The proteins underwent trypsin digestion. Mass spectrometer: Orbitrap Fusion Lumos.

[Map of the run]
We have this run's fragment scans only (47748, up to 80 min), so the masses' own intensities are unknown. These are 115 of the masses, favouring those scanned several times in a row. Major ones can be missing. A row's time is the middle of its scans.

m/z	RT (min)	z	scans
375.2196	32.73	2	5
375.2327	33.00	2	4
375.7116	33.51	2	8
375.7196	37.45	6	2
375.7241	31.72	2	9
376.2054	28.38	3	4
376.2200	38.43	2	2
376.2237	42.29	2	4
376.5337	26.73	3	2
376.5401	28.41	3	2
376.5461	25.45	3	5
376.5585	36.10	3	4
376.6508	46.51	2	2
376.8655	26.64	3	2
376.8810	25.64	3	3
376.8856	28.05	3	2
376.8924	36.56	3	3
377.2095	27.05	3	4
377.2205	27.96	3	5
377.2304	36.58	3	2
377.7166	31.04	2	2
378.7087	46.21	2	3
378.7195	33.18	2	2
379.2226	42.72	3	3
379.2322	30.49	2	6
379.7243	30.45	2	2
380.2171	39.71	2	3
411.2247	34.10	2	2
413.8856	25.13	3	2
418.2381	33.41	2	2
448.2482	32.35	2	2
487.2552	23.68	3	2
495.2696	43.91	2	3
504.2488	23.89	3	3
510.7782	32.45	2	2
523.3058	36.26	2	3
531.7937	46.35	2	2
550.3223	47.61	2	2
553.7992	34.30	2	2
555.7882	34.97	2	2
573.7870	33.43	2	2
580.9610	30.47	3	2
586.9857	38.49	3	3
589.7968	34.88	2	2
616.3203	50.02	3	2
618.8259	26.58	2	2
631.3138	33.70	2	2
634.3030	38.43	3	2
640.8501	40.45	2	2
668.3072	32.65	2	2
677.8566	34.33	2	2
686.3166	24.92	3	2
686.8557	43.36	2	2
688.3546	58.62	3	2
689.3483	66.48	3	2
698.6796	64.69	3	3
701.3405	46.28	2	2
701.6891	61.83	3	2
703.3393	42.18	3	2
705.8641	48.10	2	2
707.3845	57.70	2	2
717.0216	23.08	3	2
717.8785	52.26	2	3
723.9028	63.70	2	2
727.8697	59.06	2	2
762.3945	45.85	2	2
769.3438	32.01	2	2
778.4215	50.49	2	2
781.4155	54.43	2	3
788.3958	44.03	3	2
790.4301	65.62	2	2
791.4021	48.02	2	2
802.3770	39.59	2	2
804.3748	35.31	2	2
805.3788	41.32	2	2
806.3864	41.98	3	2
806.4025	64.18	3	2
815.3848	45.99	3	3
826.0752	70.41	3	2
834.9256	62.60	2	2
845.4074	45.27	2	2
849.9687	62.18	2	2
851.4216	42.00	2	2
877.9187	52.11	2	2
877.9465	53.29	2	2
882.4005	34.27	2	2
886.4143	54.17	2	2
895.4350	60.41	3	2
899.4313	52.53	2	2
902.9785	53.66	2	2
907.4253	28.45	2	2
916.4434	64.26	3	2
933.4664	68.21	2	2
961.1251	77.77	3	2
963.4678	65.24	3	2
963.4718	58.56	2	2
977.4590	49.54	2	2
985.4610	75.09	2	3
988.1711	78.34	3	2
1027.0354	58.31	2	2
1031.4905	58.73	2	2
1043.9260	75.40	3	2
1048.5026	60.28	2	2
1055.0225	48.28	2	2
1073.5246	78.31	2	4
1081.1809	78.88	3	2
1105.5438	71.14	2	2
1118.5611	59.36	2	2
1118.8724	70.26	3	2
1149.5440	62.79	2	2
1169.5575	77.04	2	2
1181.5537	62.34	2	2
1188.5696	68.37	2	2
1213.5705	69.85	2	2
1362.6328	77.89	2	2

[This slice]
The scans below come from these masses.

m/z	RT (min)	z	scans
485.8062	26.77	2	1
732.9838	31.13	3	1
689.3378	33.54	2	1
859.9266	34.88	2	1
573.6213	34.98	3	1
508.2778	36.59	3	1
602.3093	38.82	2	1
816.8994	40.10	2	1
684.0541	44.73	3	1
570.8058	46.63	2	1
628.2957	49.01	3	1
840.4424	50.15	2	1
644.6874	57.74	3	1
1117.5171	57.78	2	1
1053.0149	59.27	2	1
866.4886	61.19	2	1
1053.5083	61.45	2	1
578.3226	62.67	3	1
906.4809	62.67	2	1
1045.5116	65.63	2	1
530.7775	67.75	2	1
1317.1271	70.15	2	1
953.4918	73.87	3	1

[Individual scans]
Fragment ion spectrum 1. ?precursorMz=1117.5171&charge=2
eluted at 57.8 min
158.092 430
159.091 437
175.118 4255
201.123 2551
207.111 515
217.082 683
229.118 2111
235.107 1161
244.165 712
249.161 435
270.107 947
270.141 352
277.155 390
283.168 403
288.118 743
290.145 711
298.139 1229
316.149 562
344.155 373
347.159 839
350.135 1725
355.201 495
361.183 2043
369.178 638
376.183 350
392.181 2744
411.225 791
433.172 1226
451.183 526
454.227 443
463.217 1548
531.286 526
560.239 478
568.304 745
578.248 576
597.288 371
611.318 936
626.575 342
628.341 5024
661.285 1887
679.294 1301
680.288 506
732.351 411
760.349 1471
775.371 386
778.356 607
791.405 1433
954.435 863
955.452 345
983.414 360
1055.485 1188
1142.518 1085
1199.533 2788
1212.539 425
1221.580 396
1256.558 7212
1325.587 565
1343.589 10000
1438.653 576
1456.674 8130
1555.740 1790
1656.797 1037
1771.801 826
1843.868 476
Annotation: 175.118 y1 +R, 290.145 y2 +D, 954.435 y8, 1055.485 y9 +T, 1142.518 y10 +S, 1199.533 y11 +G, 1256.558 y12 +G, 1343.589 y13 +S, 1456.674 y14 +L, 1555.740 y15 +V, 1656.797 y16 +T, 1771.801 y17 +N(+0.98), 229.118 b2 +DL, 392.181 b3 +Y, 463.217 b4 +A, 578.248 b5 +N(+0.98), 679.294 b6 +T, 778.356 b7 +V, 158.092 y1-NH3, 1325.587 y13-H2O, 1438.653 y14-H2O, 560.239 b5-H2O, 661.285 b6-H2O, 760.349 b7-H2O, 201.123 a2, 207.111 internal YA-CO, 217.082 internal N(+0.98)T, 235.107 internal YA, 249.161 internal LY-CO, 270.107 internal AN(+0.98)T-H2O, 277.155 internal LY, 288.118 internal AN(+0.98)T, 298.139 internal N(+0.98)TV-H2O, 316.149 internal N(+0.98)TV, 350.135 internal YAN(+0.98), 451.183 internal YAN(+0.98)T
ID: DLYAN(+0.98)TVLSGGSTM(+15.99)YPGISDR
Estimated probability: 95%
Alternative assignments: DLYAN(+0.98)TVLSGGSTMYP(+15.99)GISDR (prob. 5%)
Too few site-determining ions to place the modification firmly.

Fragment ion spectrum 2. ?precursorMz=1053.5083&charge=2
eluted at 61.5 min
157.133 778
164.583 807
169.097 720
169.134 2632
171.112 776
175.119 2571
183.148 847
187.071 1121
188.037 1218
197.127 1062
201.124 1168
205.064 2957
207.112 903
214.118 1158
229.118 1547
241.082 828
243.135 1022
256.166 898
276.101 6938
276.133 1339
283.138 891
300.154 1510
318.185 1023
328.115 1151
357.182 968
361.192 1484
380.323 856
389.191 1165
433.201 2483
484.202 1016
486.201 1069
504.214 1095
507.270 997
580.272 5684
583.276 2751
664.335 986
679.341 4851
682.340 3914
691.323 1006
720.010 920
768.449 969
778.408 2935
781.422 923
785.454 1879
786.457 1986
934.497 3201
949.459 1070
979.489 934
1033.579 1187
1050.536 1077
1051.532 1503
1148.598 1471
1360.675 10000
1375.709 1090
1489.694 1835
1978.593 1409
Annotation: 433.201 y4, 580.272 y5 +F, 679.341 y6 +V, 778.408 y7 +V, 934.497 y9 +GV, 1033.579 y10 +V, 1148.598 y11 +N(+0.98), 1360.675 y13 +PD, 1489.694 y14 +E, 205.064 b2 +GM(+15.99), 276.101 b3 +A, 389.191 b4 +L, 504.214 b5 +N(+0.98), 486.201 b5-H2O, 682.340 b7-CH4SO, 361.192 a4, 201.124 internal LN(+0.98)-CO, 229.118 internal LN(+0.98), 243.135 internal LE, 256.166 internal VGV, 300.154 internal ALN(+0.98), 328.115 internal PDN(+0.98), 484.202 internal PDN(+0.98)VG, 583.276 internal PDN(+0.98)VGV
ID: GM(+15.99)ALN(+0.98)LEPDN(+0.98)VGVVVFGNDK
Estimated probability: 99%

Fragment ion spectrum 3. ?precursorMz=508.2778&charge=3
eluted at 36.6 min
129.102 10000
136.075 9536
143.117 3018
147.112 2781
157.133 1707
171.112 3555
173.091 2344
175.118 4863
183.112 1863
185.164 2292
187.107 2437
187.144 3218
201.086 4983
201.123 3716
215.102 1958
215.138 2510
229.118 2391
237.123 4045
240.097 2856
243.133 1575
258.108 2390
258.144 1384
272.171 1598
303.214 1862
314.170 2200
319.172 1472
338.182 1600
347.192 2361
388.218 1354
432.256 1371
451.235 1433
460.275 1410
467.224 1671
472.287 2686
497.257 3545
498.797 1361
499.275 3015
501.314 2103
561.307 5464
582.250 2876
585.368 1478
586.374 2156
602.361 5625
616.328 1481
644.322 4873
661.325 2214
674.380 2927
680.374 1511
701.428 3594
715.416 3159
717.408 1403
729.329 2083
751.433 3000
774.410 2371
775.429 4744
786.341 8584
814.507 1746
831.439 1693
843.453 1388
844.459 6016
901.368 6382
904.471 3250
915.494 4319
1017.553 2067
Annotation: 175.118 y1 +R, 303.214 y2 +K, 432.256 y3 +E, 674.380 y5 +LE, 775.429 y6 +T, 388.218 y6(2+), 904.471 y7 +E, 1017.553 y8 +L, 616.328 y10(2+) +DV, 680.374 y11(2+) +K, 136.075 Y immonium
ID: YKDVLETLEEKR
Estimated probability: 99%

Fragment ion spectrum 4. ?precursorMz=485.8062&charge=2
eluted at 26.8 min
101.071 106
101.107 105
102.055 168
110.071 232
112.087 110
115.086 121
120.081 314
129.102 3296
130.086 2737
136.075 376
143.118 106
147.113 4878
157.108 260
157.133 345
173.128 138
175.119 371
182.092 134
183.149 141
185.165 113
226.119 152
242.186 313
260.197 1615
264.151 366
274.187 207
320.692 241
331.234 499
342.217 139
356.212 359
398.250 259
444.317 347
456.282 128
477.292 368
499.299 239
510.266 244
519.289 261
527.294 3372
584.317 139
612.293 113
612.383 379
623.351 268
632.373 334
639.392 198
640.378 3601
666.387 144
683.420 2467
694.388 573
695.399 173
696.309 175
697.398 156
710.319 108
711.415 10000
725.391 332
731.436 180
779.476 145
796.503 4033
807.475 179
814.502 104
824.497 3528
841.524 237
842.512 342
Annotation: 147.113 y1 +K, 260.197 y2 +L, 331.234 y3 +A, 444.317 y4 +I, 814.502 y7 +QIE, 398.250 b3 +RQI, 527.294 b4 +E, 264.151 b4(2+), 640.378 b5 +I, 320.692 b5(2+), 711.415 b6 +A, 356.212 b6(2+), 824.497 b7 +L, 129.102 y1-H2O, 130.086 y1-NH3, 242.186 y2-H2O, 510.266 b4-NH3, 623.351 b5-NH3, 694.388 b6-NH3, 807.475 b7-NH3, 499.299 a4, 612.383 a5, 683.420 a6, 796.503 a7, 477.292 precursor-NH3(2+), 101.071 Q immonium, 101.107 K immonium, 102.055 E immonium, 112.087 R-NH3 immonium
ID: RQIEIALK
Estimated probability: 85%
Alternative assignments: REQLLALK (prob. 15%)
Different peptides fit this precursor.

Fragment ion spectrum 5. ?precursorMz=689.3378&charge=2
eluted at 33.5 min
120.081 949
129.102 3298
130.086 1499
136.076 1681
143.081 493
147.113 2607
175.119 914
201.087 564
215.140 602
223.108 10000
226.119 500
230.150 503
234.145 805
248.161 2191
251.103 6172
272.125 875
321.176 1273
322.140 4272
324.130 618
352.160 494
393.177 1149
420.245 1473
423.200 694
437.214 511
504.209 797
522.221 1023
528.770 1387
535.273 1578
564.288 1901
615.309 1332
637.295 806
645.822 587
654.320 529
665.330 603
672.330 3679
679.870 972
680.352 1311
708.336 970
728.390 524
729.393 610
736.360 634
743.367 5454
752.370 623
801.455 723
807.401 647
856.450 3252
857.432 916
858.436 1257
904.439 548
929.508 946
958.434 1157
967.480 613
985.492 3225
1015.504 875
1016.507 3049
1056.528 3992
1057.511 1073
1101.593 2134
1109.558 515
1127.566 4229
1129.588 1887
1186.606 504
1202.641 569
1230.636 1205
Annotation: 147.113 y1 +K, 234.145 y2 +S, 321.176 y3 +S, 420.245 y4 +V, 535.273 y5 +N(+0.98), 672.330 y6 +H, 743.367 y7 +A, 856.450 y8 +I, 985.492 y9 +E, 1056.528 y10 +A, 528.770 y10(2+), 1127.566 y11 +A, 564.288 y11(2+), 645.822 y12(2+) +Y, 251.103 b2 +SY, 322.140 b3 +A, 393.177 b4 +A, 522.221 b5 +E, 958.434 b9, 129.102 y1-H2O, 130.086 y1-NH3, 654.320 y6-H2O, 967.480 y9-H2O, 1109.558 y11-H2O, 504.209 b5-H2O, 223.108 a2, 143.081 internal AA, 201.087 internal AE, 272.125 internal AAE, 324.130 internal AHN(+0.98), 352.160 internal HN(+0.98)V, 423.200 internal AHN(+0.98)V, 437.214 internal IAHN(+0.98), 136.076 Y immonium
ID: SYAAEIAHN(+0.98)VSSK
Estimated probability: 99%

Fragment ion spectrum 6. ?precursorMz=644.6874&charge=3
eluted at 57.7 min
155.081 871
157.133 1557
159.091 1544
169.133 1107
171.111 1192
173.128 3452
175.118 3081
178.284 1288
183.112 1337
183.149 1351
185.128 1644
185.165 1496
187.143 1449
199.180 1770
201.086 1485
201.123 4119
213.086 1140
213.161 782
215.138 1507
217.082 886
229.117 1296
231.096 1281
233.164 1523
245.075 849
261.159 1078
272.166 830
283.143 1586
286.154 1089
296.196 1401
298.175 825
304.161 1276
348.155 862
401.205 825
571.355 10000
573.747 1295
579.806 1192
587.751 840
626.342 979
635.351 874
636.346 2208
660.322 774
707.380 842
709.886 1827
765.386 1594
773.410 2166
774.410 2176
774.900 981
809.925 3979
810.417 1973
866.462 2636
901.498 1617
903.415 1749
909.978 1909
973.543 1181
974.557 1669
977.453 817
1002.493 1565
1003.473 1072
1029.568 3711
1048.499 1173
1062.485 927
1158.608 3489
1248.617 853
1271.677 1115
Annotation: 175.118 y1 +R, 571.355 y5, 773.410 y7 +SD, 901.498 y8 +K, 1029.568 y10 +GA, 1158.608 y11 +E, 579.806 y11(2+), 1271.677 y12 +I, 636.346 y12(2+), 709.886 y13(2+) +F, 774.410 y14(2+) +E, 809.925 y15(2+) +A, 866.462 y16(2+) +L, 909.978 y17(2+) +S, 201.123 b2 +LS, 765.386 y14-H2O(2+), 183.112 b2-H2O, 296.196 b3-H2O, 173.128 a2, 157.133 internal LA-CO, 185.128 internal LA, 185.165 internal IV-CO, 201.086 internal AE, 213.086 internal DP, 213.161 internal IV, 233.164 internal FI-CO, 261.159 internal FI, 298.175 internal PSI, 348.155 internal AEF, 401.205 internal SLAE
ID: LSLAEFIEGAKSDPSIVR
Estimated probability: 99%

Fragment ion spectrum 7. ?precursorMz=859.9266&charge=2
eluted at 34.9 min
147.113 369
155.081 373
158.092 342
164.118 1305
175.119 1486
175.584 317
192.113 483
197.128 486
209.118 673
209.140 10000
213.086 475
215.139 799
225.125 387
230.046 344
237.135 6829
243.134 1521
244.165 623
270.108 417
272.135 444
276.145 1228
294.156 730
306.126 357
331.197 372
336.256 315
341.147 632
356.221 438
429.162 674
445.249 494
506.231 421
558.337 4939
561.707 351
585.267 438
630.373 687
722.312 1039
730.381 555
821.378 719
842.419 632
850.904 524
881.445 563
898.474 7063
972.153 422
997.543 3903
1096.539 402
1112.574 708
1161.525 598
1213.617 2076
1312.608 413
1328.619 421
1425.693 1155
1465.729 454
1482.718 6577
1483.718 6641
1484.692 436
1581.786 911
Annotation: 175.119 y1 +R, 445.249 y5, 558.337 y6 +I, 730.381 y8 +GD, 898.474 y10 +PA, 997.543 y11 +V, 1112.574 y12 +D, 1213.617 y13 +T, 1425.693 y15 +PN(+0.98), 1482.718 y16 +G, 1581.786 y17 +V, 237.135 b2 +HV, 294.156 b3 +G, 506.231 b5 +PN(+0.98), 722.312 b7 +TD, 821.378 b8 +V, 1161.525 b12, 158.092 y1-NH3, 272.135 y3-NH3, 881.445 y10-NH3, 276.145 b3-H2O, 209.140 a2, 155.081 internal GP, 197.128 internal VP, 213.086 internal PN(+0.98), 270.108 internal GPN(+0.98), 341.147 internal PAGD, 429.162 internal PN(+0.98)TD, 1483.718 y16+i
ID: HVGPN(+0.98)TDVPAGDIGVGGR
Estimated probability: 98%

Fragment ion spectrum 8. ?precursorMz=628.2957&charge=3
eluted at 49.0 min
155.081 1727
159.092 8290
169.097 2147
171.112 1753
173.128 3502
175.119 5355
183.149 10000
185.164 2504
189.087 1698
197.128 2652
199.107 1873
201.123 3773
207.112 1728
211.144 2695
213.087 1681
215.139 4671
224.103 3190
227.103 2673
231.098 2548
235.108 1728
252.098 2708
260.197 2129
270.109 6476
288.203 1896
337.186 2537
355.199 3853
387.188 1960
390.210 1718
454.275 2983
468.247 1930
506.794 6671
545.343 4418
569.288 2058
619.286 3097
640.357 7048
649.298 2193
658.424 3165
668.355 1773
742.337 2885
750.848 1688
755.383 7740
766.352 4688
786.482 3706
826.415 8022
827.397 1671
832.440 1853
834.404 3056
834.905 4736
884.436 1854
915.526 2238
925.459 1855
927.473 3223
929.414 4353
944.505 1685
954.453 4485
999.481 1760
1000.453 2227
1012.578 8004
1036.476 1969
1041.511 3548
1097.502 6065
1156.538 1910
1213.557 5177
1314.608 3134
Annotation: 260.197 y2 +LK, 454.275 y4 +GH, 640.357 y5 +W, 755.383 y6 +D, 826.415 y7 +A, 927.473 y8 +T, 1041.511 y9 +N, 1156.538 y10 +D, 1213.557 y11 +G, 1314.608 y12 +T, 750.848 y13(2+) +W, 884.436 y16(2+) +GPI, 270.109 b3 +N(+0.98)GP, 649.298 y12-NH3(2+), 742.337 y13-NH3(2+), 252.098 b3-H2O, 159.092 W immonium
ID: N(+0.98)GPIWTGDNTADWGHLK
Estimated probability: 95%

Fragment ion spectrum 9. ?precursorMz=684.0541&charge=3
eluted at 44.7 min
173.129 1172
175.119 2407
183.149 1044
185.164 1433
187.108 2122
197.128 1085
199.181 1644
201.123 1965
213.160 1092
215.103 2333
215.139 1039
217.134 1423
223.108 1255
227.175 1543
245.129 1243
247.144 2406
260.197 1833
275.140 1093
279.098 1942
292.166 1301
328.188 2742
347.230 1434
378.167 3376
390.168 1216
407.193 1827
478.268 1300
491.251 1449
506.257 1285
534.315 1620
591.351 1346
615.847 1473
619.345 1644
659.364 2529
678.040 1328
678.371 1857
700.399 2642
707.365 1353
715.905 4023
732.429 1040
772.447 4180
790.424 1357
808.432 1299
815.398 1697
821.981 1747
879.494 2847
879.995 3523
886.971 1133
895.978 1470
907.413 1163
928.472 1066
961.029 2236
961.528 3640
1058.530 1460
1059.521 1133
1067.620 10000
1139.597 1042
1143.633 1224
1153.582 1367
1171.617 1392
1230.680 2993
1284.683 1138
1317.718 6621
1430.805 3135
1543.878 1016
Annotation: no assignments
ID: no peptide assigned

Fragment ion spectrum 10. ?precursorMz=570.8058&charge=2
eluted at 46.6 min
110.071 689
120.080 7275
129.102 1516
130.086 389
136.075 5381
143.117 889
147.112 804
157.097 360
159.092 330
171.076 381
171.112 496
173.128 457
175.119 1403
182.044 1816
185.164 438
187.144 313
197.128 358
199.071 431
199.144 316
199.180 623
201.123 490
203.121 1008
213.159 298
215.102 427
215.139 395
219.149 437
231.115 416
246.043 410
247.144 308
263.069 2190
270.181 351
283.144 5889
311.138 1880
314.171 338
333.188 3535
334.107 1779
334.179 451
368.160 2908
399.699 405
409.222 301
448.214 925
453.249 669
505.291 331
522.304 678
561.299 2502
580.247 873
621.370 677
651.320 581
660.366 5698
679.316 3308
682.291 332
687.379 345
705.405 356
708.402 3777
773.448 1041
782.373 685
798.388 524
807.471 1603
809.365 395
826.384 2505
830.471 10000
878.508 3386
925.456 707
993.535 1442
Annotation: 175.119 y1 +R, 409.222 y3 +FS, 522.304 y4 +L, 621.370 y5 +V, 708.402 y6 +S, 807.471 y7 +V, 878.508 y8 +A, 263.069 b2 +N(+0.98)M(+15.99), 334.107 b3 +A, 199.071 b2-CH4SO, 246.043 b2-NH3, 120.080 F immonium
ID: N(+0.98)M(+15.99)AVSVLFSR
Estimated probability: 90%

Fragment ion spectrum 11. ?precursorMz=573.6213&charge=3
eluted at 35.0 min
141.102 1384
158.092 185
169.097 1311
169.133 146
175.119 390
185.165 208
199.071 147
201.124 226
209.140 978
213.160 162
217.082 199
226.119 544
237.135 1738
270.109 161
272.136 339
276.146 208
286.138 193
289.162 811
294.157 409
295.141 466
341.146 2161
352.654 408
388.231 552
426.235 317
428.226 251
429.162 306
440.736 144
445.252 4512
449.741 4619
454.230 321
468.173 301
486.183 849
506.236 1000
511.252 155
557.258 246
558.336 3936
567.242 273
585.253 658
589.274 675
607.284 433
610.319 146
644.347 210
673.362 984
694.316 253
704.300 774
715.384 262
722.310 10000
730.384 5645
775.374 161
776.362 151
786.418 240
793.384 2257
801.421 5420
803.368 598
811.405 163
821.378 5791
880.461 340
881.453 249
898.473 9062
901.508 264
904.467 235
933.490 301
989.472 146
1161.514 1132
The same neutral mass as scan 7, in a different charge state and at about the same time. Shared peaks include scan 7's b7, b8, b12, y1, y5, y6, y8 and y10.
Annotation: 175.119 y1 +R, 289.162 y3 +GG, 388.231 y4 +V, 445.252 y5 +G, 558.336 y6 +I, 673.362 y7 +D, 730.384 y8 +G, 801.421 y9 +A, 898.473 y10 +P, 449.741 y10(2+), 237.135 b2 +HV, 294.157 b3 +G, 506.236 b5 +PN(+0.98), 607.284 b6 +T, 722.310 b7 +D, 821.378 b8 +V, 989.472 b10 +PA, 1161.514 b12 +GD, 158.092 y1-NH3, 272.136 y3-NH3, 428.226 y5-NH3, 880.461 y10-H2O, 881.453 y10-NH3, 440.736 y10-H2O(2+), 276.146 b3-H2O, 589.274 b6-H2O, 295.141 b6-H2O(2+), 704.300 b7-H2O, 352.654 b7-H2O(2+), 803.368 b8-H2O, 209.140 a2, 694.316 a7, 793.384 a8, 141.102 internal PA-CO, 169.097 internal PA, 199.071 internal N(+0.98)T-H2O, 217.082 internal N(+0.98)T, 226.119 internal PAG, 270.109 internal GPN(+0.98), 286.138 internal GDI, 341.146 internal PAGD, 429.162 internal PN(+0.98)TD, 454.230 internal PAGDI, 511.252 internal PAGDIG
ID: HVGPN(+0.98)TDVPAGDIGVGGR
Estimated probability: 98%

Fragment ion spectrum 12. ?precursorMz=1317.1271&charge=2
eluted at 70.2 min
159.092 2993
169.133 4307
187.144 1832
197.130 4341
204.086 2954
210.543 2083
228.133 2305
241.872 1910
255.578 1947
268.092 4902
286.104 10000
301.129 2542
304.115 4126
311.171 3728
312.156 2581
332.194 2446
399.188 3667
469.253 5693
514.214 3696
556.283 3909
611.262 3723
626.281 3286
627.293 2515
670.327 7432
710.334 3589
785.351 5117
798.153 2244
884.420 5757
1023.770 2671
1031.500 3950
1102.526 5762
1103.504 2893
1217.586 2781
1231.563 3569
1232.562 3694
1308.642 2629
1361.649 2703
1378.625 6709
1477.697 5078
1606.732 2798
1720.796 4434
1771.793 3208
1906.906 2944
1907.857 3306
Annotation: 332.194 y3 +GQK, 469.253 y4 +H, 556.283 y5 +S, 670.327 y6 +N, 785.351 y7 +D, 884.420 y8 +V, 1031.500 y9 +F, 1102.526 y10 +A, 1231.563 y11 +E, 1378.625 y12 +F, 1477.697 y13 +V, 1606.732 y14 +E, 1720.796 y15 +N, 1906.906 y16 +W, 304.115 b3 +DST, 286.104 b3-H2O, 710.334 b7-NH3, 301.129 internal WN, 311.171 internal VNP, 159.092 W immonium, 1232.562 y11+i
ID: DSTVNPIWNEVFEAFVDNSHGQK
Estimated probability: 90%

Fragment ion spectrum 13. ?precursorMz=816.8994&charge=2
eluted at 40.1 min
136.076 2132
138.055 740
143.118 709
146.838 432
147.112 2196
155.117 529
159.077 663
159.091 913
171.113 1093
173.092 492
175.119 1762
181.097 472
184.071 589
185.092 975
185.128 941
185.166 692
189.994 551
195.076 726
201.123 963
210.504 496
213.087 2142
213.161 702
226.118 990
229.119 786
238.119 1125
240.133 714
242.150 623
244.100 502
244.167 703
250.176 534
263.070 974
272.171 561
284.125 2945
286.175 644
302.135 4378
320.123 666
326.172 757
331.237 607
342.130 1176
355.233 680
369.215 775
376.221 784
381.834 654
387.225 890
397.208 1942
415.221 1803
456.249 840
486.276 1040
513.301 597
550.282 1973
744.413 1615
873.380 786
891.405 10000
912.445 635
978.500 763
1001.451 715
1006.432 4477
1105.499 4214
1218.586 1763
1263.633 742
Annotation: 147.112 y1 +K, 376.221 y4 +SAA, 550.282 y6 +SS, 891.405 y9 +PEN(+0.98), 1006.432 y10 +D, 1105.499 y11 +V, 1218.586 y12 +L, 302.135 b3 +ETA, 415.221 b4 +L, 201.123 y2-NH3, 213.087 b2-H2O, 284.125 b3-H2O, 397.208 b4-H2O, 387.225 a4, 159.077 internal SA, 173.092 internal TA, 185.128 internal AL, 185.166 internal LV-CO, 213.161 internal LV, 286.175 internal TAL, 342.130 internal DPE
ID: ETALLVDPEN(+0.98)SSSAAK
Estimated probability: 95%

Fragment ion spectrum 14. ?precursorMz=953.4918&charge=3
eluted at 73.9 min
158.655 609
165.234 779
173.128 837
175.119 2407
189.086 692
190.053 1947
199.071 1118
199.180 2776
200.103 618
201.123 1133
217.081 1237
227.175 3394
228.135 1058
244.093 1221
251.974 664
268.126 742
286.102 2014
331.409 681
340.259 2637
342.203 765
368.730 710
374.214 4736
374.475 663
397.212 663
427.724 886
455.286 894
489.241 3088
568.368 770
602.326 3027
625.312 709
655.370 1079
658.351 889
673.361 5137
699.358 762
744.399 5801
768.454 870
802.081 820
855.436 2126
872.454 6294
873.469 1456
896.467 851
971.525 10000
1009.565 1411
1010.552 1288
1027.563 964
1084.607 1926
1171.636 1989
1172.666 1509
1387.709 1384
Annotation: 175.119 y1 +R, 374.214 y3 +QA, 489.241 y4 +D, 602.326 y5 +L, 673.361 y6 +A, 744.399 y7 +A, 872.454 y8 +Q, 971.525 y9 +V, 1084.607 y10 +I, 1171.636 y11 +S, 1387.709 y13 +SE, 227.175 b2 +IL, 340.259 b3 +L, 568.368 b5 +LD, 768.454 b7 +EA, 1027.563 b10 +TSA, 855.436 y8-NH3, 427.724 y8-H2O(2+), 199.180 a2, 173.128 internal SI-CO, 189.086 internal TS, 199.071 internal SE-H2O, 200.103 internal QA, 201.123 internal SI, 217.081 internal SE, 228.135 internal VQ, 244.093 internal DQ, 342.203 internal LLD, 455.286 internal LLLD
ID: ILLLDEATSALDSESESIVQAALDQAR
Estimated probability: 99%

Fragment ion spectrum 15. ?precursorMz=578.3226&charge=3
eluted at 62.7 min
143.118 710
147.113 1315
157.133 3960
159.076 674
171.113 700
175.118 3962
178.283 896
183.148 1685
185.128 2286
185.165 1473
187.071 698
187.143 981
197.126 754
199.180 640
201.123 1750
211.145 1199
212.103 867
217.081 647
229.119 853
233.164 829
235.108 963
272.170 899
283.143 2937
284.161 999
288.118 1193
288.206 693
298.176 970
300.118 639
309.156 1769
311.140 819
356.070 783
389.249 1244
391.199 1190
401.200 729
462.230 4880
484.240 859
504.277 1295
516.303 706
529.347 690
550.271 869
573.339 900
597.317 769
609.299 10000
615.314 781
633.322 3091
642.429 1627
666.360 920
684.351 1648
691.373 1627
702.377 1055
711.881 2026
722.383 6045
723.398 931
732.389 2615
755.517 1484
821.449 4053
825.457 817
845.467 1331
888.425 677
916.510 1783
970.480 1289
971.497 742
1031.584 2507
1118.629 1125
Annotation: 175.118 y1 +R, 391.199 y3 +TN(+0.98), 462.230 y4 +A, 609.299 y5 +F, 722.383 y6 +I, 821.449 y7 +V, 1031.584 y9 +PI, 516.303 y9(2+), 1118.629 y10 +S, 185.128 b2 +AL, 401.200 b4 +ES, 702.377 b7 +TIS, 916.510 y8-H2O, 484.240 b5-H2O, 597.317 b6-H2O, 684.351 b7-H2O, 157.133 a2, 183.148 internal PI-CO, 201.123 internal IS, 211.145 internal PI, 217.081 internal ES, 288.118 internal ATN(+0.98), 298.176 internal ISP
ID: ALESTISPIVIFATN(+0.98)R
Estimated probability: 98%

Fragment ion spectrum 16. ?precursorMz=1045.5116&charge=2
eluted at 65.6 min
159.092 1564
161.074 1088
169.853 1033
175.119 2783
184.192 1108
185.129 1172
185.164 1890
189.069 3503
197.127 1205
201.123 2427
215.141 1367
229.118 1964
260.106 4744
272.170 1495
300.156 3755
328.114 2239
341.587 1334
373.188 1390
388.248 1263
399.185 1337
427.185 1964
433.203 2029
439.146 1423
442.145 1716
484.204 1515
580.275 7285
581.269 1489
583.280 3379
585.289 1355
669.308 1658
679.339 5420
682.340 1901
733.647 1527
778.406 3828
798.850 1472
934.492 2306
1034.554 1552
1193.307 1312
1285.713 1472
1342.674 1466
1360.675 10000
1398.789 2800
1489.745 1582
Compared with scan 2, this peptide measures about 15.99 Da lighter. The peaks in common include that scan's y4, y5, y6, y7, y9 and y13. Shifted by that mass: scan 2's b2 to 189.069, b3 to 260.106, b4 to 373.188.
Annotation: 433.203 y4, 580.275 y5 +F, 679.339 y6 +V, 778.406 y7 +V, 934.492 y9 +GV, 1360.675 y13, 189.069 b2 +GM, 260.106 b3 +A, 373.188 b4 +L, 1342.674 y13-H2O, 583.280 b6-H2O, 161.074 a2, 185.129 internal AL, 201.123 internal LN(+0.98)-CO, 229.118 internal LN(+0.98), 300.156 internal ALN(+0.98), 328.114 internal PDN(+0.98), 427.185 internal PDN(+0.98)V, 484.204 internal PDN(+0.98)VG
ID: GMALN(+0.98)LEPDN(+0.98)VGVVVFGNDK
Estimated probability: 95%

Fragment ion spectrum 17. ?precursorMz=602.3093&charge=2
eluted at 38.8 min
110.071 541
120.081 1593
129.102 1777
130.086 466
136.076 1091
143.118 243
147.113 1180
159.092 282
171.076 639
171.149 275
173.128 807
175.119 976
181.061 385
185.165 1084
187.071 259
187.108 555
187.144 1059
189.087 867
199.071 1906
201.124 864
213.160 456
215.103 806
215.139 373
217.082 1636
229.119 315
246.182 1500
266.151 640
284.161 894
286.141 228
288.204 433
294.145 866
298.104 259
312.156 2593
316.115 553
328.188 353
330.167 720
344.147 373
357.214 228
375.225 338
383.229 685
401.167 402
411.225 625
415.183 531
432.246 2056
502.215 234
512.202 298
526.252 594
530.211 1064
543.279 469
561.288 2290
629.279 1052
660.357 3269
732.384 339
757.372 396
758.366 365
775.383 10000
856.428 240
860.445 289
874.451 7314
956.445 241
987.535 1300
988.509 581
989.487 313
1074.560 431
Annotation: 147.113 y1 +K, 246.182 y2 +V, 375.225 y3 +E, 432.246 y4 +G, 561.288 y5 +E, 660.357 y6 +V, 775.383 y7 +D, 874.451 y8 +V, 987.535 y9 +I, 1074.560 y10 +S, 217.082 b2 +ES, 330.167 b3 +I, 129.102 y1-H2O, 130.086 y1-NH3, 357.214 y3-H2O, 543.279 y5-H2O, 757.372 y7-H2O, 199.071 b2-H2O, 312.156 b3-H2O, 411.225 b4-H2O, 526.252 b5-H2O, 189.087 a2, 173.128 internal SI-CO, 185.165 internal IV-CO, 187.071 internal EG, 187.108 internal VD-CO, 201.124 internal SI, 213.160 internal IV, 215.103 internal VD, 229.119 internal VE, 286.141 internal VEG, 298.104 internal EGE-H2O, 316.115 internal EGE, 328.188 internal IVD, 344.147 internal DVE, 401.167 internal DVEG, 415.183 internal VEGE
ID: ESIVDVEGEVK
Estimated probability: 99%

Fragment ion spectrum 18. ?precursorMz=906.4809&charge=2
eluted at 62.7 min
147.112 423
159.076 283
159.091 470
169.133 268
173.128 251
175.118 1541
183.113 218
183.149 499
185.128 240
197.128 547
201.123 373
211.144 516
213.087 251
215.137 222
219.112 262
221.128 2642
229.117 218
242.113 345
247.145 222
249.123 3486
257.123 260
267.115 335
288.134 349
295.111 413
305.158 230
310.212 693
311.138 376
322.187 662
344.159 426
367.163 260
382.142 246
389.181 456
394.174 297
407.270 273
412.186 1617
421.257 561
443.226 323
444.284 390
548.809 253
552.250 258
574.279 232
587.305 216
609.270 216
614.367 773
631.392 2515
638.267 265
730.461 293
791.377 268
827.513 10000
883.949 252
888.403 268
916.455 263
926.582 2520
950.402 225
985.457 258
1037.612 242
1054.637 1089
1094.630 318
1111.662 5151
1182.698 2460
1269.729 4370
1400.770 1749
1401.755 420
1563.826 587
Annotation: no assignments
ID: unidentified

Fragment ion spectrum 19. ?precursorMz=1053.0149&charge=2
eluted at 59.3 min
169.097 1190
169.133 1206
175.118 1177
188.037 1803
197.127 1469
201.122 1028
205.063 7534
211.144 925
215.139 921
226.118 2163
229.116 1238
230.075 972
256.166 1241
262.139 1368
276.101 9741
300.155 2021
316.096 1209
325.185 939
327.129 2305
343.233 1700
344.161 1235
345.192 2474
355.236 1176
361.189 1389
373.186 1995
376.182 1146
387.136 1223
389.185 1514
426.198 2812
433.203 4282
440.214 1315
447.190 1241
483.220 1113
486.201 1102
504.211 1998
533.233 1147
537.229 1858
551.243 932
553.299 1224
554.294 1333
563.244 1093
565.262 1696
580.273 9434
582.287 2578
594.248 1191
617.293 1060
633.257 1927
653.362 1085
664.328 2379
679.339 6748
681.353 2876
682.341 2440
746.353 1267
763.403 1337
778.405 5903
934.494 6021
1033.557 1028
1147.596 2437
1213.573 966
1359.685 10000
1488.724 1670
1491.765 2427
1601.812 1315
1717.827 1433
Compared with scan 2, the neutral mass is about 0.99 Da lighter. Recurring here: that scan's b4, b5, y4, y5, y6, y7, y9 and y10. Moved by the same mass: that scan's y11 to 1147.596, y13 to 1359.685, y14 to 1488.724.
Annotation: 262.139 y2 +DK, 376.182 y3 +N, 433.203 y4 +G, 580.273 y5 +F, 679.339 y6 +V, 778.405 y7 +V, 934.494 y9 +GV, 1033.557 y10 +V, 1147.596 y11 +N, 1359.685 y13 +PD, 1488.724 y14 +E, 1601.812 y15 +L, 205.063 b2 +GM(+15.99), 276.101 b3 +A, 389.185 b4 +L, 504.211 b5 +N(+0.98), 617.293 b6 +L, 563.244 y5-NH3, 325.185 b4-CH4SO, 440.214 b5-CH4SO, 486.201 b5-H2O, 553.299 b6-CH4SO, 682.341 b7-CH4SO, 361.189 a4, 201.122 internal LN(+0.98)-CO, 229.116 internal LN(+0.98), 230.075 internal DN, 256.166 internal VGV, 300.155 internal ALN(+0.98), 327.129 internal PDN, 355.236 internal VGVV, 426.198 internal PDNV, 447.190 internal M(+15.99)ALN(+0.98), 483.220 internal PDNVG, 582.287 internal PDNVGV
ID: GM(+15.99)ALN(+0.98)LEPDNVGVVVFGNDK
Estimated probability: 99%

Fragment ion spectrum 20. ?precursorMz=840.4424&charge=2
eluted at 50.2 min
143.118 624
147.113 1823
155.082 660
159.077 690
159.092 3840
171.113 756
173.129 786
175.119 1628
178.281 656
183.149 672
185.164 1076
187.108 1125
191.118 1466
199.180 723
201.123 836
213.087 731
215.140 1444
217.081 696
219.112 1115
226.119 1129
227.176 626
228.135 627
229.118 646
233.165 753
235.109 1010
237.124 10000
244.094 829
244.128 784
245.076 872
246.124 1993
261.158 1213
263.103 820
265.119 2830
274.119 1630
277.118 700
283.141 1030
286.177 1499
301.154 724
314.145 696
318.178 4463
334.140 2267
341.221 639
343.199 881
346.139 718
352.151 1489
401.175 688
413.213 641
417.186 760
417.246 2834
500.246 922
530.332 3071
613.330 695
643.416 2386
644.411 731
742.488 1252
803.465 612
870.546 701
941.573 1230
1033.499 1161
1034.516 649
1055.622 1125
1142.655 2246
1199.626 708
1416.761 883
Annotation: 147.113 y1 +K, 261.158 y2 +N, 318.178 y3 +G, 417.246 y4 +V, 530.332 y5 +L, 643.416 y6 +I, 742.488 y7 +V, 870.546 y8 +Q, 941.573 y9 +A, 1055.622 y10 +N, 1142.655 y11 +S, 265.119 b2 +TY, 352.151 b3 +S, 244.128 y2-NH3, 301.154 y3-NH3, 334.140 b3-H2O, 237.124 a2, 199.180 internal IL-CO, 227.176 internal IL, 228.135 internal QV, 246.124 internal SW-CO, 274.119 internal SW, 314.145 internal NAQ, 341.221 internal QVI, 413.213 internal NAQV, 159.092 W immonium
ID: TYSWSNAQVILVGNK
Estimated probability: 99%

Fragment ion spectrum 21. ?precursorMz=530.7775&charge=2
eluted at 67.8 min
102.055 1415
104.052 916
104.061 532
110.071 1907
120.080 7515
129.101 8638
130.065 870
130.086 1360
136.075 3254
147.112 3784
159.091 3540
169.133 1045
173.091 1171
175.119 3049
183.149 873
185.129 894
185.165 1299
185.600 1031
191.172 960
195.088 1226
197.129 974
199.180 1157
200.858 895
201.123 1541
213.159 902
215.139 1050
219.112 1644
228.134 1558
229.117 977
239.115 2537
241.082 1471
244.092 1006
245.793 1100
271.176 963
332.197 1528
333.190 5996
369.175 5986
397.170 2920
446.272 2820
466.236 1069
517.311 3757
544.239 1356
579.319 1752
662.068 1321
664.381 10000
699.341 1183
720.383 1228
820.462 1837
Annotation: 147.112 y1 +K, 333.190 y2 +W, 446.272 y3 +L, 517.311 y4 +A, 664.381 y5 +F, 820.462 y7 +GV, 241.082 b2 +(-17.03)-QE, 397.170 b4 +GV, 544.239 b5 +F, 129.101 y1-H2O, 130.086 y1-NH3, 369.175 a4, 185.129 internal AL, 219.112 internal FA, 332.197 internal FAL, 102.055 E immonium, 120.080 F immonium, 159.091 W immonium
ID: (-17.03)-QEGVFALWK
Estimated probability: 99%

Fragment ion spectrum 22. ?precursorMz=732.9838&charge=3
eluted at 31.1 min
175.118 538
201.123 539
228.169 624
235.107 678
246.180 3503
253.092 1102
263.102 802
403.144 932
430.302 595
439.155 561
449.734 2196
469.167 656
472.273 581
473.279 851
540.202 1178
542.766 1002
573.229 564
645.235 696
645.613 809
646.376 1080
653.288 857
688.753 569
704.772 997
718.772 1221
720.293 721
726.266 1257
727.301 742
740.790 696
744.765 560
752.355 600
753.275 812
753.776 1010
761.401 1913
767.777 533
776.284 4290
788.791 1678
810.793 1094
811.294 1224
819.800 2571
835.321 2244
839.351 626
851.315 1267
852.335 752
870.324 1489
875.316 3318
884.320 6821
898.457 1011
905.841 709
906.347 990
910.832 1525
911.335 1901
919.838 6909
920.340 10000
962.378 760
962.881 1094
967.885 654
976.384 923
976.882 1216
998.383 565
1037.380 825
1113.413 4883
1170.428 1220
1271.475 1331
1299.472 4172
Annotation: no assignments
ID: no peptide assigned

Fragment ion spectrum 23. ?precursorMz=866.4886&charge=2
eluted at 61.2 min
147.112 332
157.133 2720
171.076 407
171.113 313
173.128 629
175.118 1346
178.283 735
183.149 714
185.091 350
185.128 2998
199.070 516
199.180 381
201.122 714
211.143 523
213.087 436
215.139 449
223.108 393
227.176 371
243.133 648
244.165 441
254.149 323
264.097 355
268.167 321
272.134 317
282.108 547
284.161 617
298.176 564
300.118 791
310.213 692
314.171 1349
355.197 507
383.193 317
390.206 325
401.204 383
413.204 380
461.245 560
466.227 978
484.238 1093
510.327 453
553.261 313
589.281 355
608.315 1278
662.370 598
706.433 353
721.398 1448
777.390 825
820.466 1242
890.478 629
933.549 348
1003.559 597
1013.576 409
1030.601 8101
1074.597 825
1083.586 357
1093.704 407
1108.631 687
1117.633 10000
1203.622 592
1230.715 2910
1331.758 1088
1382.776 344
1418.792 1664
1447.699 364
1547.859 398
Compared with scan 15, this peptide measures about 0.98 Da lighter. The peaks in common include that scan's b2, b4 and y1. Moved by the same mass: scan 15's y3 to 390.206, y4 to 461.245, y5 to 608.315, y6 to 721.398, y7 to 820.466.
Annotation: 175.118 y1 +R, 390.206 y3 +TN, 461.245 y4 +A, 608.315 y5 +F, 721.398 y6 +I, 820.466 y7 +V, 933.549 y8 +I, 1030.601 y9 +P, 1117.633 y10 +S, 1230.715 y11 +I, 1331.758 y12 +T, 1418.792 y13 +S, 185.128 b2 +AL, 314.171 b3 +E, 401.204 b4 +S, 272.134 y2-NH3, 1013.576 y9-NH3, 383.193 b4-H2O, 484.238 b5-H2O, 157.133 a2, 173.128 internal IS-CO, 183.149 internal PI-CO, 185.091 internal SP, 201.122 internal IS, 211.143 internal PI, 215.139 internal TI, 243.133 internal LE, 298.176 internal ISP, 310.213 internal PIV
ID: ALESTISPIVIFATNR
Estimated probability: 99%

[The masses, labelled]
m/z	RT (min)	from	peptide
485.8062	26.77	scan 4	RQIEIALK
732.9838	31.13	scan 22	no label
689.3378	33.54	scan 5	SYAAEIAHN(+0.98)VSSK
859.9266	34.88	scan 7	HVGPN(+0.98)TDVPAGDIGVGGR
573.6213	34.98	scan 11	HVGPN(+0.98)TDVPAGDIGVGGR
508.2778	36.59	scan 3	YKDVLETLEEKR
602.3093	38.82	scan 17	ESIVDVEGEVK
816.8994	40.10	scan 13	ETALLVDPEN(+0.98)SSSAAK
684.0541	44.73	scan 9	no label
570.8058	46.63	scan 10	N(+0.98)M(+15.99)AVSVLFSR
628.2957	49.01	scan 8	N(+0.98)GPIWTGDNTADWGHLK
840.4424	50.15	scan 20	TYSWSNAQVILVGNK
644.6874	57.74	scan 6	LSLAEFIEGAKSDPSIVR
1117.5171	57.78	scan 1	DLYAN(+0.98)TVLSGGSTM(+15.99)YPGISDR (site uncertain)
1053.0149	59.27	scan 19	GM(+15.99)ALN(+0.98)LEPDNVGVVVFGNDK
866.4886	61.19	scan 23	ALESTISPIVIFATNR
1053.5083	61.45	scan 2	GM(+15.99)ALN(+0.98)LEPDN(+0.98)VGVVVFGNDK
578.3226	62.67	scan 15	ALESTISPIVIFATN(+0.98)R
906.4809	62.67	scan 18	no label
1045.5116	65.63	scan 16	GMALN(+0.98)LEPDN(+0.98)VGVVVFGNDK
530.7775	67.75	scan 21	(-17.03)-QEGVFALWK
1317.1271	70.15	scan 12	DSTVNPIWNEVFEAFVDNSHGQK
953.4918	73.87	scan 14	ILLLDEATSALDSESESIVQAALDQAR